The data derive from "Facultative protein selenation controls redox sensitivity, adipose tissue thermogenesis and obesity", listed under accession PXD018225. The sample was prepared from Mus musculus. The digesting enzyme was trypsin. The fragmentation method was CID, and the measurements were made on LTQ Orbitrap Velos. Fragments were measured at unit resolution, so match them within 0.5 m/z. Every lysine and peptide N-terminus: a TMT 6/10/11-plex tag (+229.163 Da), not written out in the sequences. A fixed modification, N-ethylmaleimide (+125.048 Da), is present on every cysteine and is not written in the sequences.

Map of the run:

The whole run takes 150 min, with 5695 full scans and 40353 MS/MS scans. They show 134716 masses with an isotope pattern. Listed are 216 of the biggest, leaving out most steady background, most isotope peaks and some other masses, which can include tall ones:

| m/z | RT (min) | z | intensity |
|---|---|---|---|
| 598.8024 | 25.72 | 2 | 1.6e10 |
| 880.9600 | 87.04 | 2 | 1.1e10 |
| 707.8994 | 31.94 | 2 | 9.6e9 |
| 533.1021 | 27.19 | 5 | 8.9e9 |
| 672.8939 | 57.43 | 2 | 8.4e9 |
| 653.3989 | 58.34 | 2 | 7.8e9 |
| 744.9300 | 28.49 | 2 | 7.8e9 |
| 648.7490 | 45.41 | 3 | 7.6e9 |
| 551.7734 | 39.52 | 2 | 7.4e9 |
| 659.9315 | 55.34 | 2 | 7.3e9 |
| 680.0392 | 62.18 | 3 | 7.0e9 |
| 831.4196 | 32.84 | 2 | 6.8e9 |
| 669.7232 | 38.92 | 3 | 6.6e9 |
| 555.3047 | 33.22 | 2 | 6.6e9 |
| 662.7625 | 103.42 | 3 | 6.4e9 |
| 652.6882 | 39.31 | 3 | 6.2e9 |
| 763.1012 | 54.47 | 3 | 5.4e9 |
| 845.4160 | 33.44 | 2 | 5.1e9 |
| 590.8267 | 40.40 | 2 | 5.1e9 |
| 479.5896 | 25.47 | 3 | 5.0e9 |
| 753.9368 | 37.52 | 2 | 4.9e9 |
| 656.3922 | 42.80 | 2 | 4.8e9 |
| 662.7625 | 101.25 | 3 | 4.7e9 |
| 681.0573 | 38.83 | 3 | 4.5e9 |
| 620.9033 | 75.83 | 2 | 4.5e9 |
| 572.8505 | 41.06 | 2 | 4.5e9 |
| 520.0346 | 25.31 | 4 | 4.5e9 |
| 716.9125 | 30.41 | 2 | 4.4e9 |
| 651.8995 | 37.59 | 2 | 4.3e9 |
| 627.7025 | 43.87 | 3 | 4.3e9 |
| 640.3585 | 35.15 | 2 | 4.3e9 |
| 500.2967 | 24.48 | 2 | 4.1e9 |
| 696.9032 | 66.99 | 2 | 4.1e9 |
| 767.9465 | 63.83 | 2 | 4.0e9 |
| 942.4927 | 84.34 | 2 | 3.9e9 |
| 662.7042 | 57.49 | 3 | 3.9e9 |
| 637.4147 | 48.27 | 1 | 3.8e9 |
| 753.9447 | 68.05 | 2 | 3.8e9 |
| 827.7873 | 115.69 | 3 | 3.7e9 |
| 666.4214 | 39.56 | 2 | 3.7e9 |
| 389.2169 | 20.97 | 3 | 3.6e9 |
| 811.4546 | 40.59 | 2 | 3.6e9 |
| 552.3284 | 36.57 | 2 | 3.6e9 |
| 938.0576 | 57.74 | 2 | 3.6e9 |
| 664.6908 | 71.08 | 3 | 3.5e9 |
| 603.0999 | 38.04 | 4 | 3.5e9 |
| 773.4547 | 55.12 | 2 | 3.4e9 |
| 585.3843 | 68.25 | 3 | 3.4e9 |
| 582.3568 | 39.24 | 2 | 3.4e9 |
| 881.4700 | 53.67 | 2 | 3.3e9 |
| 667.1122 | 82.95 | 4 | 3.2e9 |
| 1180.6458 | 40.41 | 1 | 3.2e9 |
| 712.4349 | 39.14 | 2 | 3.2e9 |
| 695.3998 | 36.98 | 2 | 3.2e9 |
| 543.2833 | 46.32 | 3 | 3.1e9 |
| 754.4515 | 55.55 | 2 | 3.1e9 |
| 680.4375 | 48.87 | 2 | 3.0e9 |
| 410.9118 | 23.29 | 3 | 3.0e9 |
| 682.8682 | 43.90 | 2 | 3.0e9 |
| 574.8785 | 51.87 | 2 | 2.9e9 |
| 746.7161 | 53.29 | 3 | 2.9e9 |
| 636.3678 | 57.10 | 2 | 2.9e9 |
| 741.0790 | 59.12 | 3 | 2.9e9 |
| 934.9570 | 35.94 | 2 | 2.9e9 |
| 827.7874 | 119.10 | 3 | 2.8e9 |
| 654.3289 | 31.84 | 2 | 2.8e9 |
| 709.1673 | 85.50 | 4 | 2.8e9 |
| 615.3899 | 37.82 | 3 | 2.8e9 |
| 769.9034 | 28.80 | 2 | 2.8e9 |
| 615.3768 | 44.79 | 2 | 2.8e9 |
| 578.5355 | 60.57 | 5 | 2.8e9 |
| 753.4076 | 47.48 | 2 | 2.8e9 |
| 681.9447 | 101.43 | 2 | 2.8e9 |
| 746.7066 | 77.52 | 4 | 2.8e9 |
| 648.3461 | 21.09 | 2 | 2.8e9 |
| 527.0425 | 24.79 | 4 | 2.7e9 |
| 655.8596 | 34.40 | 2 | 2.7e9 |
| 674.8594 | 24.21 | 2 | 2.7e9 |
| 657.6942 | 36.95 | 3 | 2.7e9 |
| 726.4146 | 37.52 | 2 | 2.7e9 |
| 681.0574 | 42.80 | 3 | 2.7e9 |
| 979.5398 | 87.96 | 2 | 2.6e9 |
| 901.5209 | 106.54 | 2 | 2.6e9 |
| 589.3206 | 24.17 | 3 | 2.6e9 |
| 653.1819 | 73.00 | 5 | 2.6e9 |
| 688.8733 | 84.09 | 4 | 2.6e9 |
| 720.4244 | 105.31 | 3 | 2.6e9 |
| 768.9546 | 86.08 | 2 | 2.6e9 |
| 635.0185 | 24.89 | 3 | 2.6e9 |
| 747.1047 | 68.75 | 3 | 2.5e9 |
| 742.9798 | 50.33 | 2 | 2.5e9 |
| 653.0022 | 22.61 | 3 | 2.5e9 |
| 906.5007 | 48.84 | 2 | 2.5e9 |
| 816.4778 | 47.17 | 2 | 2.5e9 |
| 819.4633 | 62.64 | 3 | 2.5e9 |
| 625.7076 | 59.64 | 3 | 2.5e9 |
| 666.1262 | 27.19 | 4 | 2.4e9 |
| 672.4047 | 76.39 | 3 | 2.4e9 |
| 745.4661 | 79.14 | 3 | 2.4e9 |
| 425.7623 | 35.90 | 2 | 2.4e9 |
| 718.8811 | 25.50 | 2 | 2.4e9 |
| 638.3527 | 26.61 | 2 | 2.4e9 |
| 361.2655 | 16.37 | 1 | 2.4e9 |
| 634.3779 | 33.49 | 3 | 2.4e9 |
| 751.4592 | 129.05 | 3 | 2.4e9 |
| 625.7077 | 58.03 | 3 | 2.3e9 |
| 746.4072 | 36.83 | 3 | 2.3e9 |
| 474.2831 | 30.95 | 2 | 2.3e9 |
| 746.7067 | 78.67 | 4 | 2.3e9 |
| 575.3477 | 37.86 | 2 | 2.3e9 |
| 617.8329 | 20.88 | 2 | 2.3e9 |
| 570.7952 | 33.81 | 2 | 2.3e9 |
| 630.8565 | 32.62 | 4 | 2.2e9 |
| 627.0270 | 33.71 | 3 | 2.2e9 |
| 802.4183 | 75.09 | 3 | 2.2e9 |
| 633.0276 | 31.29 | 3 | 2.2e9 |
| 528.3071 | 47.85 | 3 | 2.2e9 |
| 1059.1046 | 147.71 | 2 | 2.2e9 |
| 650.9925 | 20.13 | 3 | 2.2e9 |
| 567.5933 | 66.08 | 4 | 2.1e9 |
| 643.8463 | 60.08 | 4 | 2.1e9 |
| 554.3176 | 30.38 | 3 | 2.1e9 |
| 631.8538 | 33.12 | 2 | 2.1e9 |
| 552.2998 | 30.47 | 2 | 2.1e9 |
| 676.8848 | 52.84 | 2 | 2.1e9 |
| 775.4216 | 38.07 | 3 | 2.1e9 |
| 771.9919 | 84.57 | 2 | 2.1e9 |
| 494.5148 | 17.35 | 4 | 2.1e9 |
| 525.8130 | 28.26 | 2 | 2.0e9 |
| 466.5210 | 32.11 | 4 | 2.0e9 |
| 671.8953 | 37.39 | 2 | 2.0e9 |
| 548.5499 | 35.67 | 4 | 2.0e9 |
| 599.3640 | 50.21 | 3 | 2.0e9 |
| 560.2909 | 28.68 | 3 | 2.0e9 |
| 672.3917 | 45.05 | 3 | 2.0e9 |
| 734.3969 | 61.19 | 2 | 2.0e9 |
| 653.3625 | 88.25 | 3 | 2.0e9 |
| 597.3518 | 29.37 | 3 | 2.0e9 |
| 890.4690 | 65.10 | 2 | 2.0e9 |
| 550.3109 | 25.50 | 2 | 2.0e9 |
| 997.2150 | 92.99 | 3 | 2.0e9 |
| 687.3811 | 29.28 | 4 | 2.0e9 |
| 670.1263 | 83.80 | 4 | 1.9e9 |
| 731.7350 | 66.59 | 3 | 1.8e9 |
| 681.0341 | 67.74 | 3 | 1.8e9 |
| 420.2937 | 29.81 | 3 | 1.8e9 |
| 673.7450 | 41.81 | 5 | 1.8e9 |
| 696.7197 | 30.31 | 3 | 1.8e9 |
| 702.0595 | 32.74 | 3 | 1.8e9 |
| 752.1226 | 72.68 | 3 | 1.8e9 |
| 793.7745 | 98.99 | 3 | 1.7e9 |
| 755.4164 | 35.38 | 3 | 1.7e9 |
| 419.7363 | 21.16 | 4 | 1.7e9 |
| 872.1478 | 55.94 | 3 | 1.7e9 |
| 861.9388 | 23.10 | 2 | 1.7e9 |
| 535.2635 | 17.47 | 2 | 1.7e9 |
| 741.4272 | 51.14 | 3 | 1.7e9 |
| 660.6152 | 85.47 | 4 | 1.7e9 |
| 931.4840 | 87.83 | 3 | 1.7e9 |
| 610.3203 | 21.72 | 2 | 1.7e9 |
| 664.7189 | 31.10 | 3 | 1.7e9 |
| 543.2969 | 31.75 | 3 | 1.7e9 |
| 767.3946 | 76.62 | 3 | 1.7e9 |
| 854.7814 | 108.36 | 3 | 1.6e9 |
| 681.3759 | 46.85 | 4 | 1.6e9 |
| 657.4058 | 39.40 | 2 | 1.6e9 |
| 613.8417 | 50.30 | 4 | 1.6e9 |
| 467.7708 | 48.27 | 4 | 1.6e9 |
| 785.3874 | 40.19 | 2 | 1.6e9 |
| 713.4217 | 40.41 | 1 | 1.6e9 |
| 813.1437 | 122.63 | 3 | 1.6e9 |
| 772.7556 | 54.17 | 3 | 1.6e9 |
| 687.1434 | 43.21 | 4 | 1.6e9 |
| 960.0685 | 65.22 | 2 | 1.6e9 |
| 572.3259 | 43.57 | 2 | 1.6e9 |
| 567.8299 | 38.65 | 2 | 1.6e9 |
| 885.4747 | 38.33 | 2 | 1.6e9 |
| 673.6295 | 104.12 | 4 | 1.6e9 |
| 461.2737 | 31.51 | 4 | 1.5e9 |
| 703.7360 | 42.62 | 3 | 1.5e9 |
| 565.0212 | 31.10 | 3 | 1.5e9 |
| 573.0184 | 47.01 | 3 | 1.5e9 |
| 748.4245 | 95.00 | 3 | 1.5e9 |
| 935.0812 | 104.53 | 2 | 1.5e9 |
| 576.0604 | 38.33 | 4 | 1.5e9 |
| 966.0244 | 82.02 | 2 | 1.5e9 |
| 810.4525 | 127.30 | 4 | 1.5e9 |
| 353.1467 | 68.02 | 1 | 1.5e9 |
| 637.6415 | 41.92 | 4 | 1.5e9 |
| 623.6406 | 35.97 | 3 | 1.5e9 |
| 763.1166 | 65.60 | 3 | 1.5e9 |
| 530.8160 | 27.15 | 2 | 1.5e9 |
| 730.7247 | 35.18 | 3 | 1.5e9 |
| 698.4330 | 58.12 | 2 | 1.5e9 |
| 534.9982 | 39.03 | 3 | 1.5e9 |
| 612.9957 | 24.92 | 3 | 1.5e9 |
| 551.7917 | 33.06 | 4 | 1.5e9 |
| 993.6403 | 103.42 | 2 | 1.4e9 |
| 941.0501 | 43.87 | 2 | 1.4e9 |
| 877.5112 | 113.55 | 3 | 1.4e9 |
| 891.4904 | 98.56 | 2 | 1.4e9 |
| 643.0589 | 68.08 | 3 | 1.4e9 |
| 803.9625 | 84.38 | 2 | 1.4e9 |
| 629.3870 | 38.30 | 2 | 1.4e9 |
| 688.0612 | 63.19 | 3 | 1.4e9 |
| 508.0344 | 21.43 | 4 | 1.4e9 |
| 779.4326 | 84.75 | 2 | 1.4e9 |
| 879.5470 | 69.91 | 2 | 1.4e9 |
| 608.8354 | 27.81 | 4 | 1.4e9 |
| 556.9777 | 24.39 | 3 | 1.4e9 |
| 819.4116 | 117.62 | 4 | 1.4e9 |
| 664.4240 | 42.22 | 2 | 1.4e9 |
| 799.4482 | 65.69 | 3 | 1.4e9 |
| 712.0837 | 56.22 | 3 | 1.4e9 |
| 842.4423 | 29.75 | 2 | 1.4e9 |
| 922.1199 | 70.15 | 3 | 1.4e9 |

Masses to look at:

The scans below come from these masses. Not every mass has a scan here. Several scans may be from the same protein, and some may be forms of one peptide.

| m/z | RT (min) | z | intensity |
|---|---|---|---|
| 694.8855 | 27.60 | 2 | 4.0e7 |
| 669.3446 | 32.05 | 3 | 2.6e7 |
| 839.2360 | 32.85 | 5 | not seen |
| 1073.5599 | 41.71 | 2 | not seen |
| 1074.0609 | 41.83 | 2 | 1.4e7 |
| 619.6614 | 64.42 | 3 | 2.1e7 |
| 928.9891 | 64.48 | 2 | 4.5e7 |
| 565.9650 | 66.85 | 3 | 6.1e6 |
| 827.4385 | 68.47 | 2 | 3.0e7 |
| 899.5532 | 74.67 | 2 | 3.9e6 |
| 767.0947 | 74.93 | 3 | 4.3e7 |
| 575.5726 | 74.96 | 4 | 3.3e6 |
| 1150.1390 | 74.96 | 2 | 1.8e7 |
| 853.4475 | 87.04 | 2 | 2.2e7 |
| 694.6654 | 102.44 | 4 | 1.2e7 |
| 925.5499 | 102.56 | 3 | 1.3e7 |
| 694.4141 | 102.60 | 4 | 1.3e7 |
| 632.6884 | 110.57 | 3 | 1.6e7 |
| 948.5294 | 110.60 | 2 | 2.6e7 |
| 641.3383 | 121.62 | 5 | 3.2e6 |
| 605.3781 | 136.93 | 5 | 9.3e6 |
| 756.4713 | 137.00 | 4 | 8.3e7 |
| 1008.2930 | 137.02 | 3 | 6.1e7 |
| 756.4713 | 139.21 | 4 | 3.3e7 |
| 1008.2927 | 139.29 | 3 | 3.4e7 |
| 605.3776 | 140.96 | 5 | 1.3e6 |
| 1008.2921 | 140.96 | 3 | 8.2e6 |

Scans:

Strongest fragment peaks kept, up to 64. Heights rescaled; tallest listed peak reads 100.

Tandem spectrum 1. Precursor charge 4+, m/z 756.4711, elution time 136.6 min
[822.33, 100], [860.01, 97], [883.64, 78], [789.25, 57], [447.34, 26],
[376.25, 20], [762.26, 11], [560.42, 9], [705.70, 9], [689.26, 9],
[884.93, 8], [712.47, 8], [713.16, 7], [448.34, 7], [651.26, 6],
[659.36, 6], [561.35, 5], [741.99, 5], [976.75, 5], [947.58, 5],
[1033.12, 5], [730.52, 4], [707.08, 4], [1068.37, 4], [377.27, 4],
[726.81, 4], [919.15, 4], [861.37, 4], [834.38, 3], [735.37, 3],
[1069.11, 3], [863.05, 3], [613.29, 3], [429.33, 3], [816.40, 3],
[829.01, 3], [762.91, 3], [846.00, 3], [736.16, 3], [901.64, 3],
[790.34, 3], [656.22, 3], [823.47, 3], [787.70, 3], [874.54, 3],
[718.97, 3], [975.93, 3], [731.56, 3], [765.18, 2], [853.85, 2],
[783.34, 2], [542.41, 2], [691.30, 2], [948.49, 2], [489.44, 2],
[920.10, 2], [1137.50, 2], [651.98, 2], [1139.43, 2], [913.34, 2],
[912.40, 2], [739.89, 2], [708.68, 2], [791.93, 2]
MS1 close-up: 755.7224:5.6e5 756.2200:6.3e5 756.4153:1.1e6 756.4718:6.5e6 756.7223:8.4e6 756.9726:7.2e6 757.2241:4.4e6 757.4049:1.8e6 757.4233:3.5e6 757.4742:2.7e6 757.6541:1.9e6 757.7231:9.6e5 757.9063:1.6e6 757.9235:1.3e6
Match: VPEKLDAVVIGSGIGGLASAAVLAK
Estimated probability: 99%
Identified fragments: 376.25: y1 | 377.27: y1 isotope | 429.33: y2-H2O | 447.34: y2 | 448.34: y2 isotope | 542.41: y3-H2O | 560.42: y3 | 705.70: b9(2+) | 712.47: y5-H2O | 730.52: y5 | 731.56: y5 isotope | 762.26: b10(2+) | 919.15: b14(2+) | 947.58: b15(2+)

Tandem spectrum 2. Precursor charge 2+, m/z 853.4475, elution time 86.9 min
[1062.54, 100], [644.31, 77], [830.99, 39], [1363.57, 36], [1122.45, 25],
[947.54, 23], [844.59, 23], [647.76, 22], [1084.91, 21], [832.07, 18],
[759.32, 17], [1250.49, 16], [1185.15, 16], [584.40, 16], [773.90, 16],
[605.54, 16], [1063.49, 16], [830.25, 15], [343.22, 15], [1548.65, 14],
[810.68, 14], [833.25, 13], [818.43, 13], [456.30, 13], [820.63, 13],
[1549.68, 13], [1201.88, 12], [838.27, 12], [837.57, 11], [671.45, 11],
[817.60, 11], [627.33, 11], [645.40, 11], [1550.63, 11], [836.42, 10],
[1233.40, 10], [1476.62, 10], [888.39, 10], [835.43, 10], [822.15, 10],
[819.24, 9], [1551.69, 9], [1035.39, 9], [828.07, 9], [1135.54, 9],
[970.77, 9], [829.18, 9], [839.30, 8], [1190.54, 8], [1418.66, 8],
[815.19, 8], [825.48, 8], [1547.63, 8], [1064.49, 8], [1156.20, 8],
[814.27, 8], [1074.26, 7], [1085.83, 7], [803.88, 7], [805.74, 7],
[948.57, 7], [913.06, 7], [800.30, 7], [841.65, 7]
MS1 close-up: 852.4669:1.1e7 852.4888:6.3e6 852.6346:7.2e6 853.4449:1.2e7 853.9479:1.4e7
Match: LLQSFEDQCLR
Estimated probability: 99%
Identified fragments: 343.22: b1 | 456.30: b2 | 584.40: b3 | 627.33: y4-NH3 | 644.31: y4 | 645.40: y4 isotope | 671.45: b4 | 759.32: y5 | 818.43: b5 | 844.59: prec-H2O(2+) | 888.39: y6 | 947.54: b6 | 948.57: b6 isotope | 1035.39: y7 | 1062.54: b7 | 1063.49: b7 isotope | 1122.45: y8 | 1190.54: b8 | 1250.49: y9 | 1363.57: y10 | 1418.66: b9

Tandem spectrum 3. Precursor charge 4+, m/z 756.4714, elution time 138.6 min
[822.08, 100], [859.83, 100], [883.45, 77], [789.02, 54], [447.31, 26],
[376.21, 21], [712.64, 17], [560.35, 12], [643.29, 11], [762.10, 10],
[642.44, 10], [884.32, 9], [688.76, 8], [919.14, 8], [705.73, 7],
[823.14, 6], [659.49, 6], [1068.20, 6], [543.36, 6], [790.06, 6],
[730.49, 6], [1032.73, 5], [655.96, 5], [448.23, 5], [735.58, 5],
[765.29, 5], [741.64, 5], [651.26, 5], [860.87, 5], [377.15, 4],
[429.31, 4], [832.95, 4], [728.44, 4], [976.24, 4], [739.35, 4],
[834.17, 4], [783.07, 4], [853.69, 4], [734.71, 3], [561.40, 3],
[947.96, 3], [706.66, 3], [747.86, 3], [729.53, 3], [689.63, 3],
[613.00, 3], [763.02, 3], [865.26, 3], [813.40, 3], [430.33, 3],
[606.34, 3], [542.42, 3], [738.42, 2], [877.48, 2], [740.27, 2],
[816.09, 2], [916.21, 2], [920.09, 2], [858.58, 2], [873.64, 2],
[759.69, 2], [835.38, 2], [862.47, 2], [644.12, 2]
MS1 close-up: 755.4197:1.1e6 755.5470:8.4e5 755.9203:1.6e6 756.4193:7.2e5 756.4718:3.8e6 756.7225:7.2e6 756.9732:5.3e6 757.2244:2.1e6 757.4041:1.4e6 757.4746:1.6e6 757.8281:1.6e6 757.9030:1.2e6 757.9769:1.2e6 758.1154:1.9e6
Same precursor as scan 1, but 2 min later. The peaks in common include that scan's b10(2+), b14(2+), y1, y2, y3 and y5.
Match: VPEKLDAVVIGSGIGGLASAAVLAK
Estimated probability: 99%
Identified fragments: 376.21: y1 | 377.15: y1 isotope | 429.31: y2-H2O | 447.31: y2 | 448.23: y2 isotope | 542.42: y3-H2O | 543.36: y3-NH3 | 560.35: y3 | 561.40: y3 isotope | 642.44: y4-NH3 | 659.49: y4 | 730.49: y5 | 762.10: b10(2+) | 919.14: b14(2+) | 1068.20: b18(2+)

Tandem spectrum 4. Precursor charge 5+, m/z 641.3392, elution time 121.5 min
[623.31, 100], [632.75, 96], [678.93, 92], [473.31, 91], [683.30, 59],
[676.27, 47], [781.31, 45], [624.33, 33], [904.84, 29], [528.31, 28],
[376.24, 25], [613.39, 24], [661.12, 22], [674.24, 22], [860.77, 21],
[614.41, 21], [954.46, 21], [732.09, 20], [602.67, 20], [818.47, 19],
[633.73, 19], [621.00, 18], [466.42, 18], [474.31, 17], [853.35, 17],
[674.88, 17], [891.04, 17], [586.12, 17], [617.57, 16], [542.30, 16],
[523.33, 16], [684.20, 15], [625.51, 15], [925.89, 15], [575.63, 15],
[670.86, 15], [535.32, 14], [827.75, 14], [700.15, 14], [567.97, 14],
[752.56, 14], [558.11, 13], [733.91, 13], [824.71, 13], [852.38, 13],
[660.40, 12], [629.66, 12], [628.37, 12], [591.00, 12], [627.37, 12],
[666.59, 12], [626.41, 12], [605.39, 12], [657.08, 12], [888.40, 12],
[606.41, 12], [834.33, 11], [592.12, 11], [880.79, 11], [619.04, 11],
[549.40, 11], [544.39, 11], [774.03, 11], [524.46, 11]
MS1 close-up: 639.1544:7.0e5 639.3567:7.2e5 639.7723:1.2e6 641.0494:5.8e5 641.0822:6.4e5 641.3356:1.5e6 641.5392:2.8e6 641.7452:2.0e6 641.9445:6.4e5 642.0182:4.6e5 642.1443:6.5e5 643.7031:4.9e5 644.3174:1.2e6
Match: LASLFGLDQATMGHGNEFFQYTAPK isolated at M+1
Estimated probability: 85%
Identified fragments: 376.24: y1 | 473.31: y2 | 474.31: y2 isotope | 544.39: y3 | 818.47: b6 | 834.33: y12(2+)

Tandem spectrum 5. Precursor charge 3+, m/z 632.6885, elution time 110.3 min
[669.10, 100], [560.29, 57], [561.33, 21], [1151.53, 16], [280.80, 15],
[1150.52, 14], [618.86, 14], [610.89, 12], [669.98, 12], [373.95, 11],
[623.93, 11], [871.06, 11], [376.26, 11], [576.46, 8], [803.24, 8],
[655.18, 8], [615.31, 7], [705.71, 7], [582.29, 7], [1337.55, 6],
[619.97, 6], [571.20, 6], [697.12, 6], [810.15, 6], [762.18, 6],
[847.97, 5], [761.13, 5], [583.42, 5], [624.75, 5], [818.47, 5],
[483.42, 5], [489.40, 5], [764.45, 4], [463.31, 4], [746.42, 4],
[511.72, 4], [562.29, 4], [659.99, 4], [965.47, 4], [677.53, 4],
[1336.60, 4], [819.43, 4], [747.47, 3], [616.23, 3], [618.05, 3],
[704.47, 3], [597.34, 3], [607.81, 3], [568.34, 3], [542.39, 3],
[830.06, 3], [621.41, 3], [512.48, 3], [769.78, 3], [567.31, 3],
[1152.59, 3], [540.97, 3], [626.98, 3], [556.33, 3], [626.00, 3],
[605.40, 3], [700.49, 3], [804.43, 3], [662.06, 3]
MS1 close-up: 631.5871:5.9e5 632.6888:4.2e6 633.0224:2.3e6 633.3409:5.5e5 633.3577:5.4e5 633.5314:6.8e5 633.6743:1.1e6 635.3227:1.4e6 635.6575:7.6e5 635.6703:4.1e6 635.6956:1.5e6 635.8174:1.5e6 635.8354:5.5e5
Match: INVFDFGQWPSK
Estimated probability: 99%
Identified fragments: 280.80: y3(2+) | 373.95: y4(2+) | 376.26: y1 | 463.31: y2 | 483.42: b6(2+) | 511.72: b7(2+) | 542.39: y3-H2O | 556.33: b3 | 560.29: y3 | 561.33: y3 isotope | 597.34: y8(2+) | 669.10: b9(2+) | 746.42: y4 | 818.47: b5 | 965.47: b6 | 1150.52: b8 | 1336.60: b9

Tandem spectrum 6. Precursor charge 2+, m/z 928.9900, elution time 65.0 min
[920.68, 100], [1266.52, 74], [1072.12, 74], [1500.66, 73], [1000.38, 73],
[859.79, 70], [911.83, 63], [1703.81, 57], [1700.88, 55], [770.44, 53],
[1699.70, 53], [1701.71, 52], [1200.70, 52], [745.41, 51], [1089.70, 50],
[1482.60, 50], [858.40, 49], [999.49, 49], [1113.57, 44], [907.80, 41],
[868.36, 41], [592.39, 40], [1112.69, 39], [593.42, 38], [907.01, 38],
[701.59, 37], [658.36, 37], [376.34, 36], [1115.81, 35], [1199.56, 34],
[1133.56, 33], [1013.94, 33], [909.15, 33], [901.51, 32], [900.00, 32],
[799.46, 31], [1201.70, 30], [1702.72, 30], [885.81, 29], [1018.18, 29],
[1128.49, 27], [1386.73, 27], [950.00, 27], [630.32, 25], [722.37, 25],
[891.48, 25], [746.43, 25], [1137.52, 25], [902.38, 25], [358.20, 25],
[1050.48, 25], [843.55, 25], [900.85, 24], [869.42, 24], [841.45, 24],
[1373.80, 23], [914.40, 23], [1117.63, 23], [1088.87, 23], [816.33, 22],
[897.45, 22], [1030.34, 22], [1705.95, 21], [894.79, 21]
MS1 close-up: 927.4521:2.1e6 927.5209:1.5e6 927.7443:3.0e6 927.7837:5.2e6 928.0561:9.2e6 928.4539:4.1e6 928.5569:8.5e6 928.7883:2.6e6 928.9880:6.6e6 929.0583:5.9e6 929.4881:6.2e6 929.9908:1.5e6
Match: QNWSIMFESEK
Estimated probability: 99%
Identified fragments: 358.20: b1 | 376.34: y1 | 592.39: y3 | 630.32: a3 | 658.36: b3 | 745.41: b4 | 746.43: b4 isotope | 841.45: b5-NH3 | 858.40: b5 | 868.36: y5 | 869.42: y5 isotope | 999.49: y6 | 1112.69: y7 | 1199.56: y8

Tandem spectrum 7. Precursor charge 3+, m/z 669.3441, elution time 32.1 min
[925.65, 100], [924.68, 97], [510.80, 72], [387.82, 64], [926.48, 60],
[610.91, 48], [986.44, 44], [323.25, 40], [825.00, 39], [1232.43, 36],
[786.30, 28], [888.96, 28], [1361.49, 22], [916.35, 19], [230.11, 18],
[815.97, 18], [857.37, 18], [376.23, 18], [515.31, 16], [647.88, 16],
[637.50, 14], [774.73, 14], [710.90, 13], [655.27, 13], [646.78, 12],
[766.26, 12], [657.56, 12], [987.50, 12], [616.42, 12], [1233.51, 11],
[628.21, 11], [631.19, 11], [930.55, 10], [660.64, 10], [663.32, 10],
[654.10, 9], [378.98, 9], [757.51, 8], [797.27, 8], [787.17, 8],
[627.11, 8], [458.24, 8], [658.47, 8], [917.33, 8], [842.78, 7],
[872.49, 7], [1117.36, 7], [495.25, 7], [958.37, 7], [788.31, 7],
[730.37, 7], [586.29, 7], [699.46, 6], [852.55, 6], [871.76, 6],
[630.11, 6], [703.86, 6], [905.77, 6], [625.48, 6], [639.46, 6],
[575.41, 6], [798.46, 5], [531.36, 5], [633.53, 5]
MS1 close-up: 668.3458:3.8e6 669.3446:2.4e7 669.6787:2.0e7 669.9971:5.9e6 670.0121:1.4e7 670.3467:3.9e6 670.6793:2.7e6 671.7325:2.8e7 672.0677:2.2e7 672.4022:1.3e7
Match: CQAEAEMDEIRK
Estimated probability: 99%
Identified fragments: 323.25: y3(2+) | 376.23: y1 | 387.82: y4(2+) | 458.24: b1 | 510.80: y6(2+) | 515.31: y2-NH3 | 575.41: y7(2+) | 586.29: b2 | 610.91: y8(2+) | 663.32: prec-H2O(3+) | 710.90: y10(2+) | 757.51: y4-NH3 | 774.73: y11(2+) | 786.30: b4 | 787.17: b4 isotope | 815.97: b11(2+) | 857.37: b5 | 872.49: y5-NH3 | 986.44: b6 | 987.50: b6 isotope | 1117.36: b7 | 1232.43: b8 | 1233.51: b8 isotope | 1361.49: b9

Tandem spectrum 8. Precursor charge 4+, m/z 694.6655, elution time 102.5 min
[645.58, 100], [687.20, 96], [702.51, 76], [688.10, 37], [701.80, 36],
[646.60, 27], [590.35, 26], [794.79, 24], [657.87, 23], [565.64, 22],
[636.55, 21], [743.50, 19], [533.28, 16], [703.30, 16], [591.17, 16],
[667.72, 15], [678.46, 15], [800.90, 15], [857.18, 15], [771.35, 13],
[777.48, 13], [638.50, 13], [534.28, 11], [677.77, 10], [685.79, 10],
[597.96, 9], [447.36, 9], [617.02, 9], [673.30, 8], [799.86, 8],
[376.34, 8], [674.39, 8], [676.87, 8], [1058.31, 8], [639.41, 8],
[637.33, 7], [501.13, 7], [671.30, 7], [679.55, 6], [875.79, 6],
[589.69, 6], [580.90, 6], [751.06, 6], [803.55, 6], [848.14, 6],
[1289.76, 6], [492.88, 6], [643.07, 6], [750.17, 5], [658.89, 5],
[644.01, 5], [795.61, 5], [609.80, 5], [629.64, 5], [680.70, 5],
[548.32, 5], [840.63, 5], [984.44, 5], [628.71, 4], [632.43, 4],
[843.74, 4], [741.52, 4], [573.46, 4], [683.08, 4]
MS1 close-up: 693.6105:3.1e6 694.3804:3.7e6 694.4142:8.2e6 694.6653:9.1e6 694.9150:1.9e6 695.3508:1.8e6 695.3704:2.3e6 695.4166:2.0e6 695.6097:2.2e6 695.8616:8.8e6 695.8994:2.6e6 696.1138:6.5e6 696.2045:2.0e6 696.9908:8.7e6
Match: LRELFGTVSGIPPPPPPELTAK isolated at M+1
Estimated probability: 99%
Identified fragments: 376.34: y1 | 447.36: y2 | 492.88: y7(2+) | 548.32: y3 | 573.46: b8(2+) | 617.02: b9(2+) | 638.50: y10(2+) | 645.58: b10(2+) | 687.20: y11(2+) | 701.80: b11(2+) | 741.52: b4 | 743.50: y12(2+) | 1289.76: b10

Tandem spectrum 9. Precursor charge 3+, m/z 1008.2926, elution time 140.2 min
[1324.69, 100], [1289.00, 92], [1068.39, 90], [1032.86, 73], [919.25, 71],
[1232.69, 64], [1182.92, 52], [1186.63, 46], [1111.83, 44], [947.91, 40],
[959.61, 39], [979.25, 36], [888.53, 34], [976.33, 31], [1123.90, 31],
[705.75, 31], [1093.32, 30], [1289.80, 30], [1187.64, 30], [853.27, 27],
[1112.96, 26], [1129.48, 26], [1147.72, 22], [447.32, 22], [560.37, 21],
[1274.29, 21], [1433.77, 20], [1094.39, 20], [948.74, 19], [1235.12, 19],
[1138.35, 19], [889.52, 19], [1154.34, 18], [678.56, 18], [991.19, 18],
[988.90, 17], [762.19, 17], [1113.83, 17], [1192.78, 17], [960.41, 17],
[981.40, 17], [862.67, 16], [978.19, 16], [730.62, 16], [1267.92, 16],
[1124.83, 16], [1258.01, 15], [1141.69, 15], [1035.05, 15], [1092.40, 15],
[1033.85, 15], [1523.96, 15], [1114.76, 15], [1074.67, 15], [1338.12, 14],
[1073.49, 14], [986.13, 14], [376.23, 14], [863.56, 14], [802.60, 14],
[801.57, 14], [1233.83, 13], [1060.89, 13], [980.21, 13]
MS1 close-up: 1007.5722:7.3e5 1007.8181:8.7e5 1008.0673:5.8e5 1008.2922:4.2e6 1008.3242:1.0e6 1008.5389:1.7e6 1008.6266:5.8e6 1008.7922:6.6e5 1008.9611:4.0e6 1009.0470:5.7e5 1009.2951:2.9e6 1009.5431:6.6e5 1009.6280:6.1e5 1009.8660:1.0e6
The same neutral mass as scan 3, at another charge, but 2 min later. Recurring here: that scan's b10(2+), b14(2+), b18(2+), y1, y2, y3 and y5.
Match: VPEKLDAVVIGSGIGGLASAAVLAK
Estimated probability: 99%
Identified fragments: 376.23: y1 | 447.32: y2 | 560.37: y3 | 705.75: b9(2+) | 730.62: y5 | 762.19: b10(2+) | 801.57: y6 | 862.67: b13(2+) | 888.53: y7 | 889.52: y7 isotope | 919.25: b14(2+) | 947.91: b15(2+) | 959.61: y8 | 976.33: b16(2+) | 1032.86: b17(2+) | 1068.39: b18(2+) | 1111.83: b19(2+) | 1138.35: b20-H2O(2+) | 1182.92: b21(2+) | 1186.63: y11 | 1187.64: y11 isotope | 1232.69: b22(2+) | 1235.12: y22(2+) | 1289.00: b23(2+) | 1324.69: b24(2+)

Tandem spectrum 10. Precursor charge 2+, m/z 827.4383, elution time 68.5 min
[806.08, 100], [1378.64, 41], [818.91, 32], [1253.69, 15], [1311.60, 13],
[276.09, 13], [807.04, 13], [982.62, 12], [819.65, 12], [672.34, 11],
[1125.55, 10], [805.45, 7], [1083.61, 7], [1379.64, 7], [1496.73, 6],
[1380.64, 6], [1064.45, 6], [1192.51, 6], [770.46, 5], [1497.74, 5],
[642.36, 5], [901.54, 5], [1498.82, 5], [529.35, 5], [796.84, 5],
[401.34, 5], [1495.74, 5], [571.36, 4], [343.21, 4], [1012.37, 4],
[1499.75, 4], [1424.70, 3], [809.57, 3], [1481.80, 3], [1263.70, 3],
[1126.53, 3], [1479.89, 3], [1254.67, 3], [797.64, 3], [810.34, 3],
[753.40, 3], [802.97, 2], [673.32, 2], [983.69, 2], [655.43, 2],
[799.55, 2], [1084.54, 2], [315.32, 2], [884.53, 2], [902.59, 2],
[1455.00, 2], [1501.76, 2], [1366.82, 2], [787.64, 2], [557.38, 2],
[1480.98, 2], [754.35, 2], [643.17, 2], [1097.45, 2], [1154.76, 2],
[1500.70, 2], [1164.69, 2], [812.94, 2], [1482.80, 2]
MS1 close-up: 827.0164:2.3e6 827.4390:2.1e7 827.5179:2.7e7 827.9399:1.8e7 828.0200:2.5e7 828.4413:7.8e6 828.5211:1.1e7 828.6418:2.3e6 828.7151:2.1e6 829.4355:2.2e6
Match: LWLQMYQADTR
Estimated probability: 99%
Identified fragments: 276.09: y2 | 315.32: a1 | 343.21: b1 | 529.35: b2 | 642.36: b3 | 643.17: b3 isotope | 770.46: b4 | 901.54: b5 | 902.59: b5 isotope | 1012.37: y8 | 1064.45: b6 | 1125.55: y9 | 1126.53: y9 isotope | 1192.51: b7 | 1263.70: b8 | 1311.60: y10 | 1378.64: b9 | 1379.64: b9 isotope

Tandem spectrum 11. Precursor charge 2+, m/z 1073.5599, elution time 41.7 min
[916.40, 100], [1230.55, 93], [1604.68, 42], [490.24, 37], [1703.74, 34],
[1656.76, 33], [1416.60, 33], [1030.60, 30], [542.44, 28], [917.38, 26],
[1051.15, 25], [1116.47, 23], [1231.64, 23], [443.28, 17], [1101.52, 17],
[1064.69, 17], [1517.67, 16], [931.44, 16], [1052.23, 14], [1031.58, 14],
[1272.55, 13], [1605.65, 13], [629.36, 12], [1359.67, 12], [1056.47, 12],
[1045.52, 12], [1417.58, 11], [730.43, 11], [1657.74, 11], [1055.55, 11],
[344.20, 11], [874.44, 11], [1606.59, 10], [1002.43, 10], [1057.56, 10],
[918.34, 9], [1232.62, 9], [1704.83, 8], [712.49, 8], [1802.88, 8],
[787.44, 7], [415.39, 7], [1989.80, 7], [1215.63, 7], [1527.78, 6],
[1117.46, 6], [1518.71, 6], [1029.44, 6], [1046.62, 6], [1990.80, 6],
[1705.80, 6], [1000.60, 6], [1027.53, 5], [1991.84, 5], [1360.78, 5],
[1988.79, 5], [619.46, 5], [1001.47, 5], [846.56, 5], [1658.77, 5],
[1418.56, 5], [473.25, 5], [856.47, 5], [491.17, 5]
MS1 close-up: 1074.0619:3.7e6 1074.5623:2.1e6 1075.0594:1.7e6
Match: NVVSTGSGVAEPSLEPSMR
Estimated probability: 99%
Identified fragments: 344.20: b1 | 415.39: a2 | 443.28: b2 | 473.25: y4-NH3 | 490.24: y4 | 491.17: y4 isotope | 542.44: b3 | 629.36: b4 | 712.49: b5-H2O | 730.43: b5 | 787.44: b6 | 846.56: a7 | 856.47: b7-H2O | 874.44: b7 | 916.40: y8 | 917.38: y8 isotope | 931.44: b8 | 1027.53: y9-H2O | 1030.60: b9 | 1031.58: b9 isotope | 1045.52: y9 | 1046.62: y9 isotope | 1064.69: prec-H2O(2+) | 1101.52: b10 | 1116.47: y10 | 1117.46: y10 isotope | 1215.63: y11 | 1230.55: b11 | 1231.64: b11 isotope | 1272.55: y12 | 1359.67: y13 | 1360.78: y13 isotope | 1416.60: y14 | 1417.58: y14 isotope | 1517.67: y15 | 1518.71: y15 isotope | 1527.78: b14 | 1604.68: y16 | 1605.65: y16 isotope | 1656.76: b15 | 1657.74: b15 isotope | 1703.74: y17 | 1704.83: y17 isotope | 1802.88: y18

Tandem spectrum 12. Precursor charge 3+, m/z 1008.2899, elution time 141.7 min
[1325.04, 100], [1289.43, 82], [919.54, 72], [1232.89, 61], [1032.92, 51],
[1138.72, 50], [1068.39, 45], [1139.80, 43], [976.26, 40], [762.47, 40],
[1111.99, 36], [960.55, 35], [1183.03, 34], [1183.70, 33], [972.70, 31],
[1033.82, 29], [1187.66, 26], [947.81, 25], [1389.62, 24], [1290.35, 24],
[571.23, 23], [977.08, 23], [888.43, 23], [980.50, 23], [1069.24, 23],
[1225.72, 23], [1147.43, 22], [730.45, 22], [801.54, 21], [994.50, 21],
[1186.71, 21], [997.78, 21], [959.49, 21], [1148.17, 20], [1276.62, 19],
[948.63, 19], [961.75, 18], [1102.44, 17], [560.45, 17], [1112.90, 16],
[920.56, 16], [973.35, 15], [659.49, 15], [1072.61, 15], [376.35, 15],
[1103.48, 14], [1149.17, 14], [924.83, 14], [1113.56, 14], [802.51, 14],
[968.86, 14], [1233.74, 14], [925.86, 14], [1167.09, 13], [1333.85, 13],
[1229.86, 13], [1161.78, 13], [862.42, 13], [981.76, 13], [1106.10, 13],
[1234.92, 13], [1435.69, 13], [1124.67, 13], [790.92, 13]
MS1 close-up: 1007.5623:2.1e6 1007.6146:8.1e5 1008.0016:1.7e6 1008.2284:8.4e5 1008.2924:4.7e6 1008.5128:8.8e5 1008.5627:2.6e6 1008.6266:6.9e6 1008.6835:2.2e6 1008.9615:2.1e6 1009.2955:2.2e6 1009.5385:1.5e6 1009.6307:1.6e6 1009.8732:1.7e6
The same neutral mass as scan 1, in a different charge state, but 5 min later. Shared peaks include scan 1's b10(2+), b14(2+), b15(2+), y1, y3 and y5.
Match: VPEKLDAVVIGSGIGGLASAAVLAK
Estimated probability: 99%
Identified fragments: 376.35: y1 | 560.45: y3 | 659.49: y4 | 730.45: y5 | 762.47: b10(2+) | 801.54: y6 | 802.51: y6 isotope | 862.42: b13(2+) | 888.43: y7 | 919.54: b14(2+) | 947.81: b15(2+) | 959.49: y8 | 976.26: b16(2+) | 1032.92: b17(2+) | 1068.39: b18(2+) | 1072.61: y9 | 1111.99: b19(2+) | 1147.43: b20(2+) | 1183.03: b21(2+) | 1186.71: y11

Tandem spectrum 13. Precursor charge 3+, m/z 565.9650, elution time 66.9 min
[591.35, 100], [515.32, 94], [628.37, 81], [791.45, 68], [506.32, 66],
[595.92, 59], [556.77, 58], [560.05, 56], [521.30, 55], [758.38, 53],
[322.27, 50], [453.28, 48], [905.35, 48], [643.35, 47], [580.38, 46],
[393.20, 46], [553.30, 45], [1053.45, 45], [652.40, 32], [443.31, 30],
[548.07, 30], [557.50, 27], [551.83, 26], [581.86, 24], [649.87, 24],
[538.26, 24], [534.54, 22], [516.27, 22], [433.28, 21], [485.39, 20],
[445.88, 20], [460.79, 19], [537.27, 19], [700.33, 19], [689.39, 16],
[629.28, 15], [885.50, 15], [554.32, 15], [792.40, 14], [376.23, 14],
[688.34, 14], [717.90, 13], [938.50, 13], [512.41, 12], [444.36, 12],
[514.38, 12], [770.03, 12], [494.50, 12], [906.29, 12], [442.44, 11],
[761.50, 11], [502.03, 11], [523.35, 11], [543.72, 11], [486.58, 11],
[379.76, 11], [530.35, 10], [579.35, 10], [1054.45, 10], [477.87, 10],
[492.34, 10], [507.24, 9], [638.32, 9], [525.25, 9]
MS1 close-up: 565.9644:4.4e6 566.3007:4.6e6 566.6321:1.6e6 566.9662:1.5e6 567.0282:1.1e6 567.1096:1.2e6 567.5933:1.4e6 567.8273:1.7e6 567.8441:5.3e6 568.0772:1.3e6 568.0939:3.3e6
Match: AVDLYFDHLMSR
Estimated probability: 99%
Identified fragments: 322.27: y5(2+) | 379.76: y6(2+) | 393.20: y3 | 453.28: y7(2+) | 460.79: b6-H2O(2+) | 506.32: y4 | 507.24: y4 isotope | 515.32: b3 | 516.27: b3 isotope | 560.05: prec-H2O(3+) | 591.35: y9(2+) | 595.92: b8(2+) | 628.37: b4 | 629.28: b4 isotope | 643.35: y5 | 652.40: b9(2+) | 717.90: b10(2+) | 758.38: y6 | 761.50: b11(2+) | 791.45: b5 | 792.40: b5 isotope | 905.35: y7 | 906.29: y7 isotope | 938.50: b6 | 1053.45: b7 | 1054.45: b7 isotope

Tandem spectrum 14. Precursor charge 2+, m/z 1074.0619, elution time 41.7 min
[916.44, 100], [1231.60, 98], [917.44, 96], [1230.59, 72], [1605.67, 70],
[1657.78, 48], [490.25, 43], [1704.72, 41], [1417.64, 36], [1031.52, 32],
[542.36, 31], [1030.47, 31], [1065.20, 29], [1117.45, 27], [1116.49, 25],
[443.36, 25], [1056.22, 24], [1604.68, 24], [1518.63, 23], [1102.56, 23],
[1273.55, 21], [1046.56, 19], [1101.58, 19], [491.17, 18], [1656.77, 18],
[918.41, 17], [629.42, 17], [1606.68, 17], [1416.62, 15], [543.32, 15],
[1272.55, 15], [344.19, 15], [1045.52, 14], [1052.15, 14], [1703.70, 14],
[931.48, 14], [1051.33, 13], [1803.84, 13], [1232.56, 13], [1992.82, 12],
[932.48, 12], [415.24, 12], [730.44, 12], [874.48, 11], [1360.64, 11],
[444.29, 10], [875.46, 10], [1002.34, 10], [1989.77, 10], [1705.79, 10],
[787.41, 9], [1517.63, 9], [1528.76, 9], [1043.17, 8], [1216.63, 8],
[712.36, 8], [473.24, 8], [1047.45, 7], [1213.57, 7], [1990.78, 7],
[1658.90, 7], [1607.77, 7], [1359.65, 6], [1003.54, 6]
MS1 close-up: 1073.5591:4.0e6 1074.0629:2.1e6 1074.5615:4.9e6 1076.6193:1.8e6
Match: NVVSTGSGVAEPSLEPSMR isolated at M+1
Estimated probability: 99%
Identified fragments: 344.19: b1 | 415.24: a2 | 443.36: b2 | 473.24: y4-NH3 | 490.25: y4 | 491.17: y4 isotope | 542.36: b3 | 543.32: b3 isotope | 629.42: b4 | 712.36: b5-H2O | 730.44: b5 | 787.41: b6 | 874.48: b7 | 916.44: y8 | 931.48: b8 | 1030.47: b9 | 1045.52: y9 | 1101.58: b10 | 1116.49: y10 | 1213.57: b11-NH3 | 1230.59: b11 | 1272.55: y12 | 1359.65: y13 | 1416.62: y14 | 1517.63: y15 | 1604.68: y16 | 1656.77: b15 | 1703.70: y17

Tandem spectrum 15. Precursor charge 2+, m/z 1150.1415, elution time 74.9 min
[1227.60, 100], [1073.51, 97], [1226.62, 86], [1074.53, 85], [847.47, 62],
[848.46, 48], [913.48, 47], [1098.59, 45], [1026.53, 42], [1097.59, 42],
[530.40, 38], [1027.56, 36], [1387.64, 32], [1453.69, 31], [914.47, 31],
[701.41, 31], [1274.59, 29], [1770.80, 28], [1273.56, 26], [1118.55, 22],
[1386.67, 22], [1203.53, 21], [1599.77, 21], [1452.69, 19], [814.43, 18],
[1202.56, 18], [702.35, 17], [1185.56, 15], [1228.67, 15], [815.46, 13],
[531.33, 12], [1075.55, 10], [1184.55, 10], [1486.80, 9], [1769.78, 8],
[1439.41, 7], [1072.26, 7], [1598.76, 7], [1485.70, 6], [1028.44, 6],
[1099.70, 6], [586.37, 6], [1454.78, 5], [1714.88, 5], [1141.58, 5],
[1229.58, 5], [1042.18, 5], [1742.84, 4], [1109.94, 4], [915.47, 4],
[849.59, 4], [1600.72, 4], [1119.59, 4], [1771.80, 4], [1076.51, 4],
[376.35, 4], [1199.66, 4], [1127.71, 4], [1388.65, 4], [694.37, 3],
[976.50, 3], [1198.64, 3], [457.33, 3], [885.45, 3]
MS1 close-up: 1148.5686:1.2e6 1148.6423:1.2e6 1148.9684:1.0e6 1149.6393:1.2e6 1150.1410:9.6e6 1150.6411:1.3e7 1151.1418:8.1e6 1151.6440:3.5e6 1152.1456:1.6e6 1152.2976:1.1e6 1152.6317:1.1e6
Match: GAVEDLVLAEPEPGYPGK
Estimated probability: 99%
Identified fragments: 376.35: y1 | 457.33: b3 | 530.40: y3 | 531.33: y3 isotope | 586.37: b4 | 694.37: y11(2+) | 701.41: b5 | 702.35: b5 isotope | 814.43: b6 | 847.47: y6 | 885.45: a7 | 913.48: b7 | 914.47: b7 isotope | 976.50: y7 | 1026.53: b8 | 1073.51: y8 | 1097.59: b9 | 1184.55: y9-H2O | 1185.56: y9-NH3 | 1198.64: a10 | 1202.56: y9 | 1226.62: b10 | 1273.56: y10 | 1386.67: y11 | 1452.69: b12 | 1485.70: y12 | 1598.76: y13 | 1769.78: b15

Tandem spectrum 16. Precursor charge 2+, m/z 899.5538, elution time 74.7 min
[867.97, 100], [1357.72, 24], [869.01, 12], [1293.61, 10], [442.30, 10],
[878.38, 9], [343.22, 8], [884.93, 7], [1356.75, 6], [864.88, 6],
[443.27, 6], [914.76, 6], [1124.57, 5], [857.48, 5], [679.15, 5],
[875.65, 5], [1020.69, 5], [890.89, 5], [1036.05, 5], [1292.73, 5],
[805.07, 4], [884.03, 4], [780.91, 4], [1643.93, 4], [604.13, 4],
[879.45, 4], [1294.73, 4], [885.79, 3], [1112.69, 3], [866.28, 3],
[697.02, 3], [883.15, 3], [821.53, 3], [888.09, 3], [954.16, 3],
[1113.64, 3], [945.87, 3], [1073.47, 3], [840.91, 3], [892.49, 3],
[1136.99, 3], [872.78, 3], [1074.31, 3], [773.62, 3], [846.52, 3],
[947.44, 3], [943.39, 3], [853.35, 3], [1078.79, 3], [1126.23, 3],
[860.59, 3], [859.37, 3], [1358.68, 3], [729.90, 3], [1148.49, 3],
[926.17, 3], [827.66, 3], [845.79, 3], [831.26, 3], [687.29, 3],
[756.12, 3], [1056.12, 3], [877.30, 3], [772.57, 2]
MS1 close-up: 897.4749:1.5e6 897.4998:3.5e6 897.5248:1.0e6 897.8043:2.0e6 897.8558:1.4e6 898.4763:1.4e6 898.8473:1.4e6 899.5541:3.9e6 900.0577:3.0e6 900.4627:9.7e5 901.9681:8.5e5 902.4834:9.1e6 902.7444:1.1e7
Match: no peptide assigned

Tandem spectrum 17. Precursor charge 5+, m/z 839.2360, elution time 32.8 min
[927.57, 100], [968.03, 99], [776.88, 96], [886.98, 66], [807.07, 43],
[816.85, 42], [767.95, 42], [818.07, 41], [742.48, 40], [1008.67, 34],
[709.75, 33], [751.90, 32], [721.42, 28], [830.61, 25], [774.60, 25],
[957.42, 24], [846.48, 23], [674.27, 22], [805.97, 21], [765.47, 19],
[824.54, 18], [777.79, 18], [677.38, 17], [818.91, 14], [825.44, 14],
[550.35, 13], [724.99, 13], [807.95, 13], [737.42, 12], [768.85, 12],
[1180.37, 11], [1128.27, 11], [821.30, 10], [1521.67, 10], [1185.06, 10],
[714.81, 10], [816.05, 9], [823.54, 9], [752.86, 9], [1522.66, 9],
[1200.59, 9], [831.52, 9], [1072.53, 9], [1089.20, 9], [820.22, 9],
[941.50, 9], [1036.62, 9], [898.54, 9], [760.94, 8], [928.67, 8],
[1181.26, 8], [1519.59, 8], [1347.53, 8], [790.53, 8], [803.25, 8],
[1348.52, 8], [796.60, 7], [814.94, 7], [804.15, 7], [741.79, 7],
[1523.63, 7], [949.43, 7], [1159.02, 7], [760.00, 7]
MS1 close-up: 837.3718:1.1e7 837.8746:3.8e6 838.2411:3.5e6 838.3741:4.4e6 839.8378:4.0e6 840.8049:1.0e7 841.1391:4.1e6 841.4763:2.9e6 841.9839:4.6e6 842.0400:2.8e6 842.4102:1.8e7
Match: unknown

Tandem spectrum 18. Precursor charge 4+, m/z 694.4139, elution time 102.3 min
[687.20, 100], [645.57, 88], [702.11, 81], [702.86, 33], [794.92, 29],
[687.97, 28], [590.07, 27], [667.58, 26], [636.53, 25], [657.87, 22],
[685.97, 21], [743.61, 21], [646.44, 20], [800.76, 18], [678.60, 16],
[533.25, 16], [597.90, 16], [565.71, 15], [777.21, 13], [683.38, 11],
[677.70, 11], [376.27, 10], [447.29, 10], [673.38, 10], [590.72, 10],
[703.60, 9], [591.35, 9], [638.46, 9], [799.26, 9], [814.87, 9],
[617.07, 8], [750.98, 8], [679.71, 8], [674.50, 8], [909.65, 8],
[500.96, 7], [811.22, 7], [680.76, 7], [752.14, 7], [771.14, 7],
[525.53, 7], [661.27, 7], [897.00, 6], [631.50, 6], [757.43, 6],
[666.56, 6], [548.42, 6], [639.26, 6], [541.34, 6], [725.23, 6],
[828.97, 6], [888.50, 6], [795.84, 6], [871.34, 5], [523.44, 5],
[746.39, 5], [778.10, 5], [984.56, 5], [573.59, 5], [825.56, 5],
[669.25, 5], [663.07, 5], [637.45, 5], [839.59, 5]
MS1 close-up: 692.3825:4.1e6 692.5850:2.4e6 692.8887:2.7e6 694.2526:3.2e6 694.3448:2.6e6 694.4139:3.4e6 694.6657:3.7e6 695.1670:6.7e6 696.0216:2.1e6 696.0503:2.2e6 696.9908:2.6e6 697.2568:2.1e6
Match: LRELFGTVSGIPPPPPPELTAK
Estimated probability: 99%
Identified fragments: 376.27: y1 | 447.29: y2 | 548.42: y3 | 590.07: y9(2+) | 617.07: b9(2+) | 638.46: y10(2+) | 645.57: b10(2+) | 687.20: y11(2+) | 702.11: b11(2+) | 743.61: y12(2+) | 799.26: b13(2+) | 888.50: b5 | 984.56: y7

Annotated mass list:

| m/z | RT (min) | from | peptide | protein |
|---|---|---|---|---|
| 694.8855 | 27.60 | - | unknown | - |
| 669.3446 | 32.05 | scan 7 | CQAEAEMDEIRK | Fkbp15 |
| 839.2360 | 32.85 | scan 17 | unknown | - |
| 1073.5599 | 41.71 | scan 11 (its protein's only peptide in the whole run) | NVVSTGSGVAEPSLEPSMR | Gpr176 (rests on one peptide) |
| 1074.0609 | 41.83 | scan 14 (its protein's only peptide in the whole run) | NVVSTGSGVAEPSLEPSMR isolated at M+1 | Gpr176 (rests on one peptide) |
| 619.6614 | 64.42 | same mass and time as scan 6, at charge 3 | QNWSIMFESEK | Fkbp15 |
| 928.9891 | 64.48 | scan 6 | QNWSIMFESEK | Fkbp15 |
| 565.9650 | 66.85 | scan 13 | AVDLYFDHLMSR | Glb1l2 |
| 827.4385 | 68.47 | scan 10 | LWLQMYQADTR | Znfx1 |
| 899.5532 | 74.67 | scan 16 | unknown | - |
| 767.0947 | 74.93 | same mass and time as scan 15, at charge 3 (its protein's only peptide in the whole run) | GAVEDLVLAEPEPGYPGK | Mto1 (rests on one peptide) |
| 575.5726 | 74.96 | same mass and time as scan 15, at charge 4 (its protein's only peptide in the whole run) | GAVEDLVLAEPEPGYPGK | Mto1 (rests on one peptide) |
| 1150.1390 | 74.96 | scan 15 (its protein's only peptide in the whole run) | GAVEDLVLAEPEPGYPGK | Mto1 (rests on one peptide) |
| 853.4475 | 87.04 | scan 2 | LLQSFEDQCLR | Znfx1 |
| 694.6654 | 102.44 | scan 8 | LRELFGTVSGIPPPPPPELTAK isolated at M+1 | Glb1l2 |
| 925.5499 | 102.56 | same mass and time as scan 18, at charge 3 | LRELFGTVSGIPPPPPPELTAK | Glb1l2 |
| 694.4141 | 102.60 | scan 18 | LRELFGTVSGIPPPPPPELTAK | Glb1l2 |
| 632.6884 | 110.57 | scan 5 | INVFDFGQWPSK | Znfx1 |
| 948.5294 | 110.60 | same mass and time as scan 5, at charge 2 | INVFDFGQWPSK | Znfx1 |
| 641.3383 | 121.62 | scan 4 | LASLFGLDQATMGHGNEFFQYTAPK isolated at M+1 | Fkbp15 |
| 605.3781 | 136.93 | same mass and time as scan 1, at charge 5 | VPEKLDAVVIGSGIGGLASAAVLAK | Retsat |
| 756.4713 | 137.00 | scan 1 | VPEKLDAVVIGSGIGGLASAAVLAK | Retsat |
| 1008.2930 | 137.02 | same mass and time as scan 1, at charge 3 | VPEKLDAVVIGSGIGGLASAAVLAK | Retsat |
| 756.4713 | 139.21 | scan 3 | VPEKLDAVVIGSGIGGLASAAVLAK | Retsat |
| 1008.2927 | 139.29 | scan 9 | VPEKLDAVVIGSGIGGLASAAVLAK | Retsat |
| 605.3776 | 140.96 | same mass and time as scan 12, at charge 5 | VPEKLDAVVIGSGIGGLASAAVLAK | Retsat |
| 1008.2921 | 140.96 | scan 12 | VPEKLDAVVIGSGIGGLASAAVLAK | Retsat |

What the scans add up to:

- Scans 2, 5 and 10: 3 peptides of NFX1-type zinc finger-containing protein 1 (Znfx1, Q8R151). These scans cover residues 384-394, 575-586 and 929-939 of its 1909 residues.
- Scans 4, 6 and 7: 3 peptides of FK506-binding protein 15 (Fkbp15, Q6P9Q6). These scans cover residues 21-45, 147-157 and 753-764 of its 1216 residues.
- Scans 8, 13 and 18: 2 peptides of Beta-galactosidase (Glb1l2, A0A0R4J0L1). These scans cover residues 186-197 and 377-398 of its 652 residues.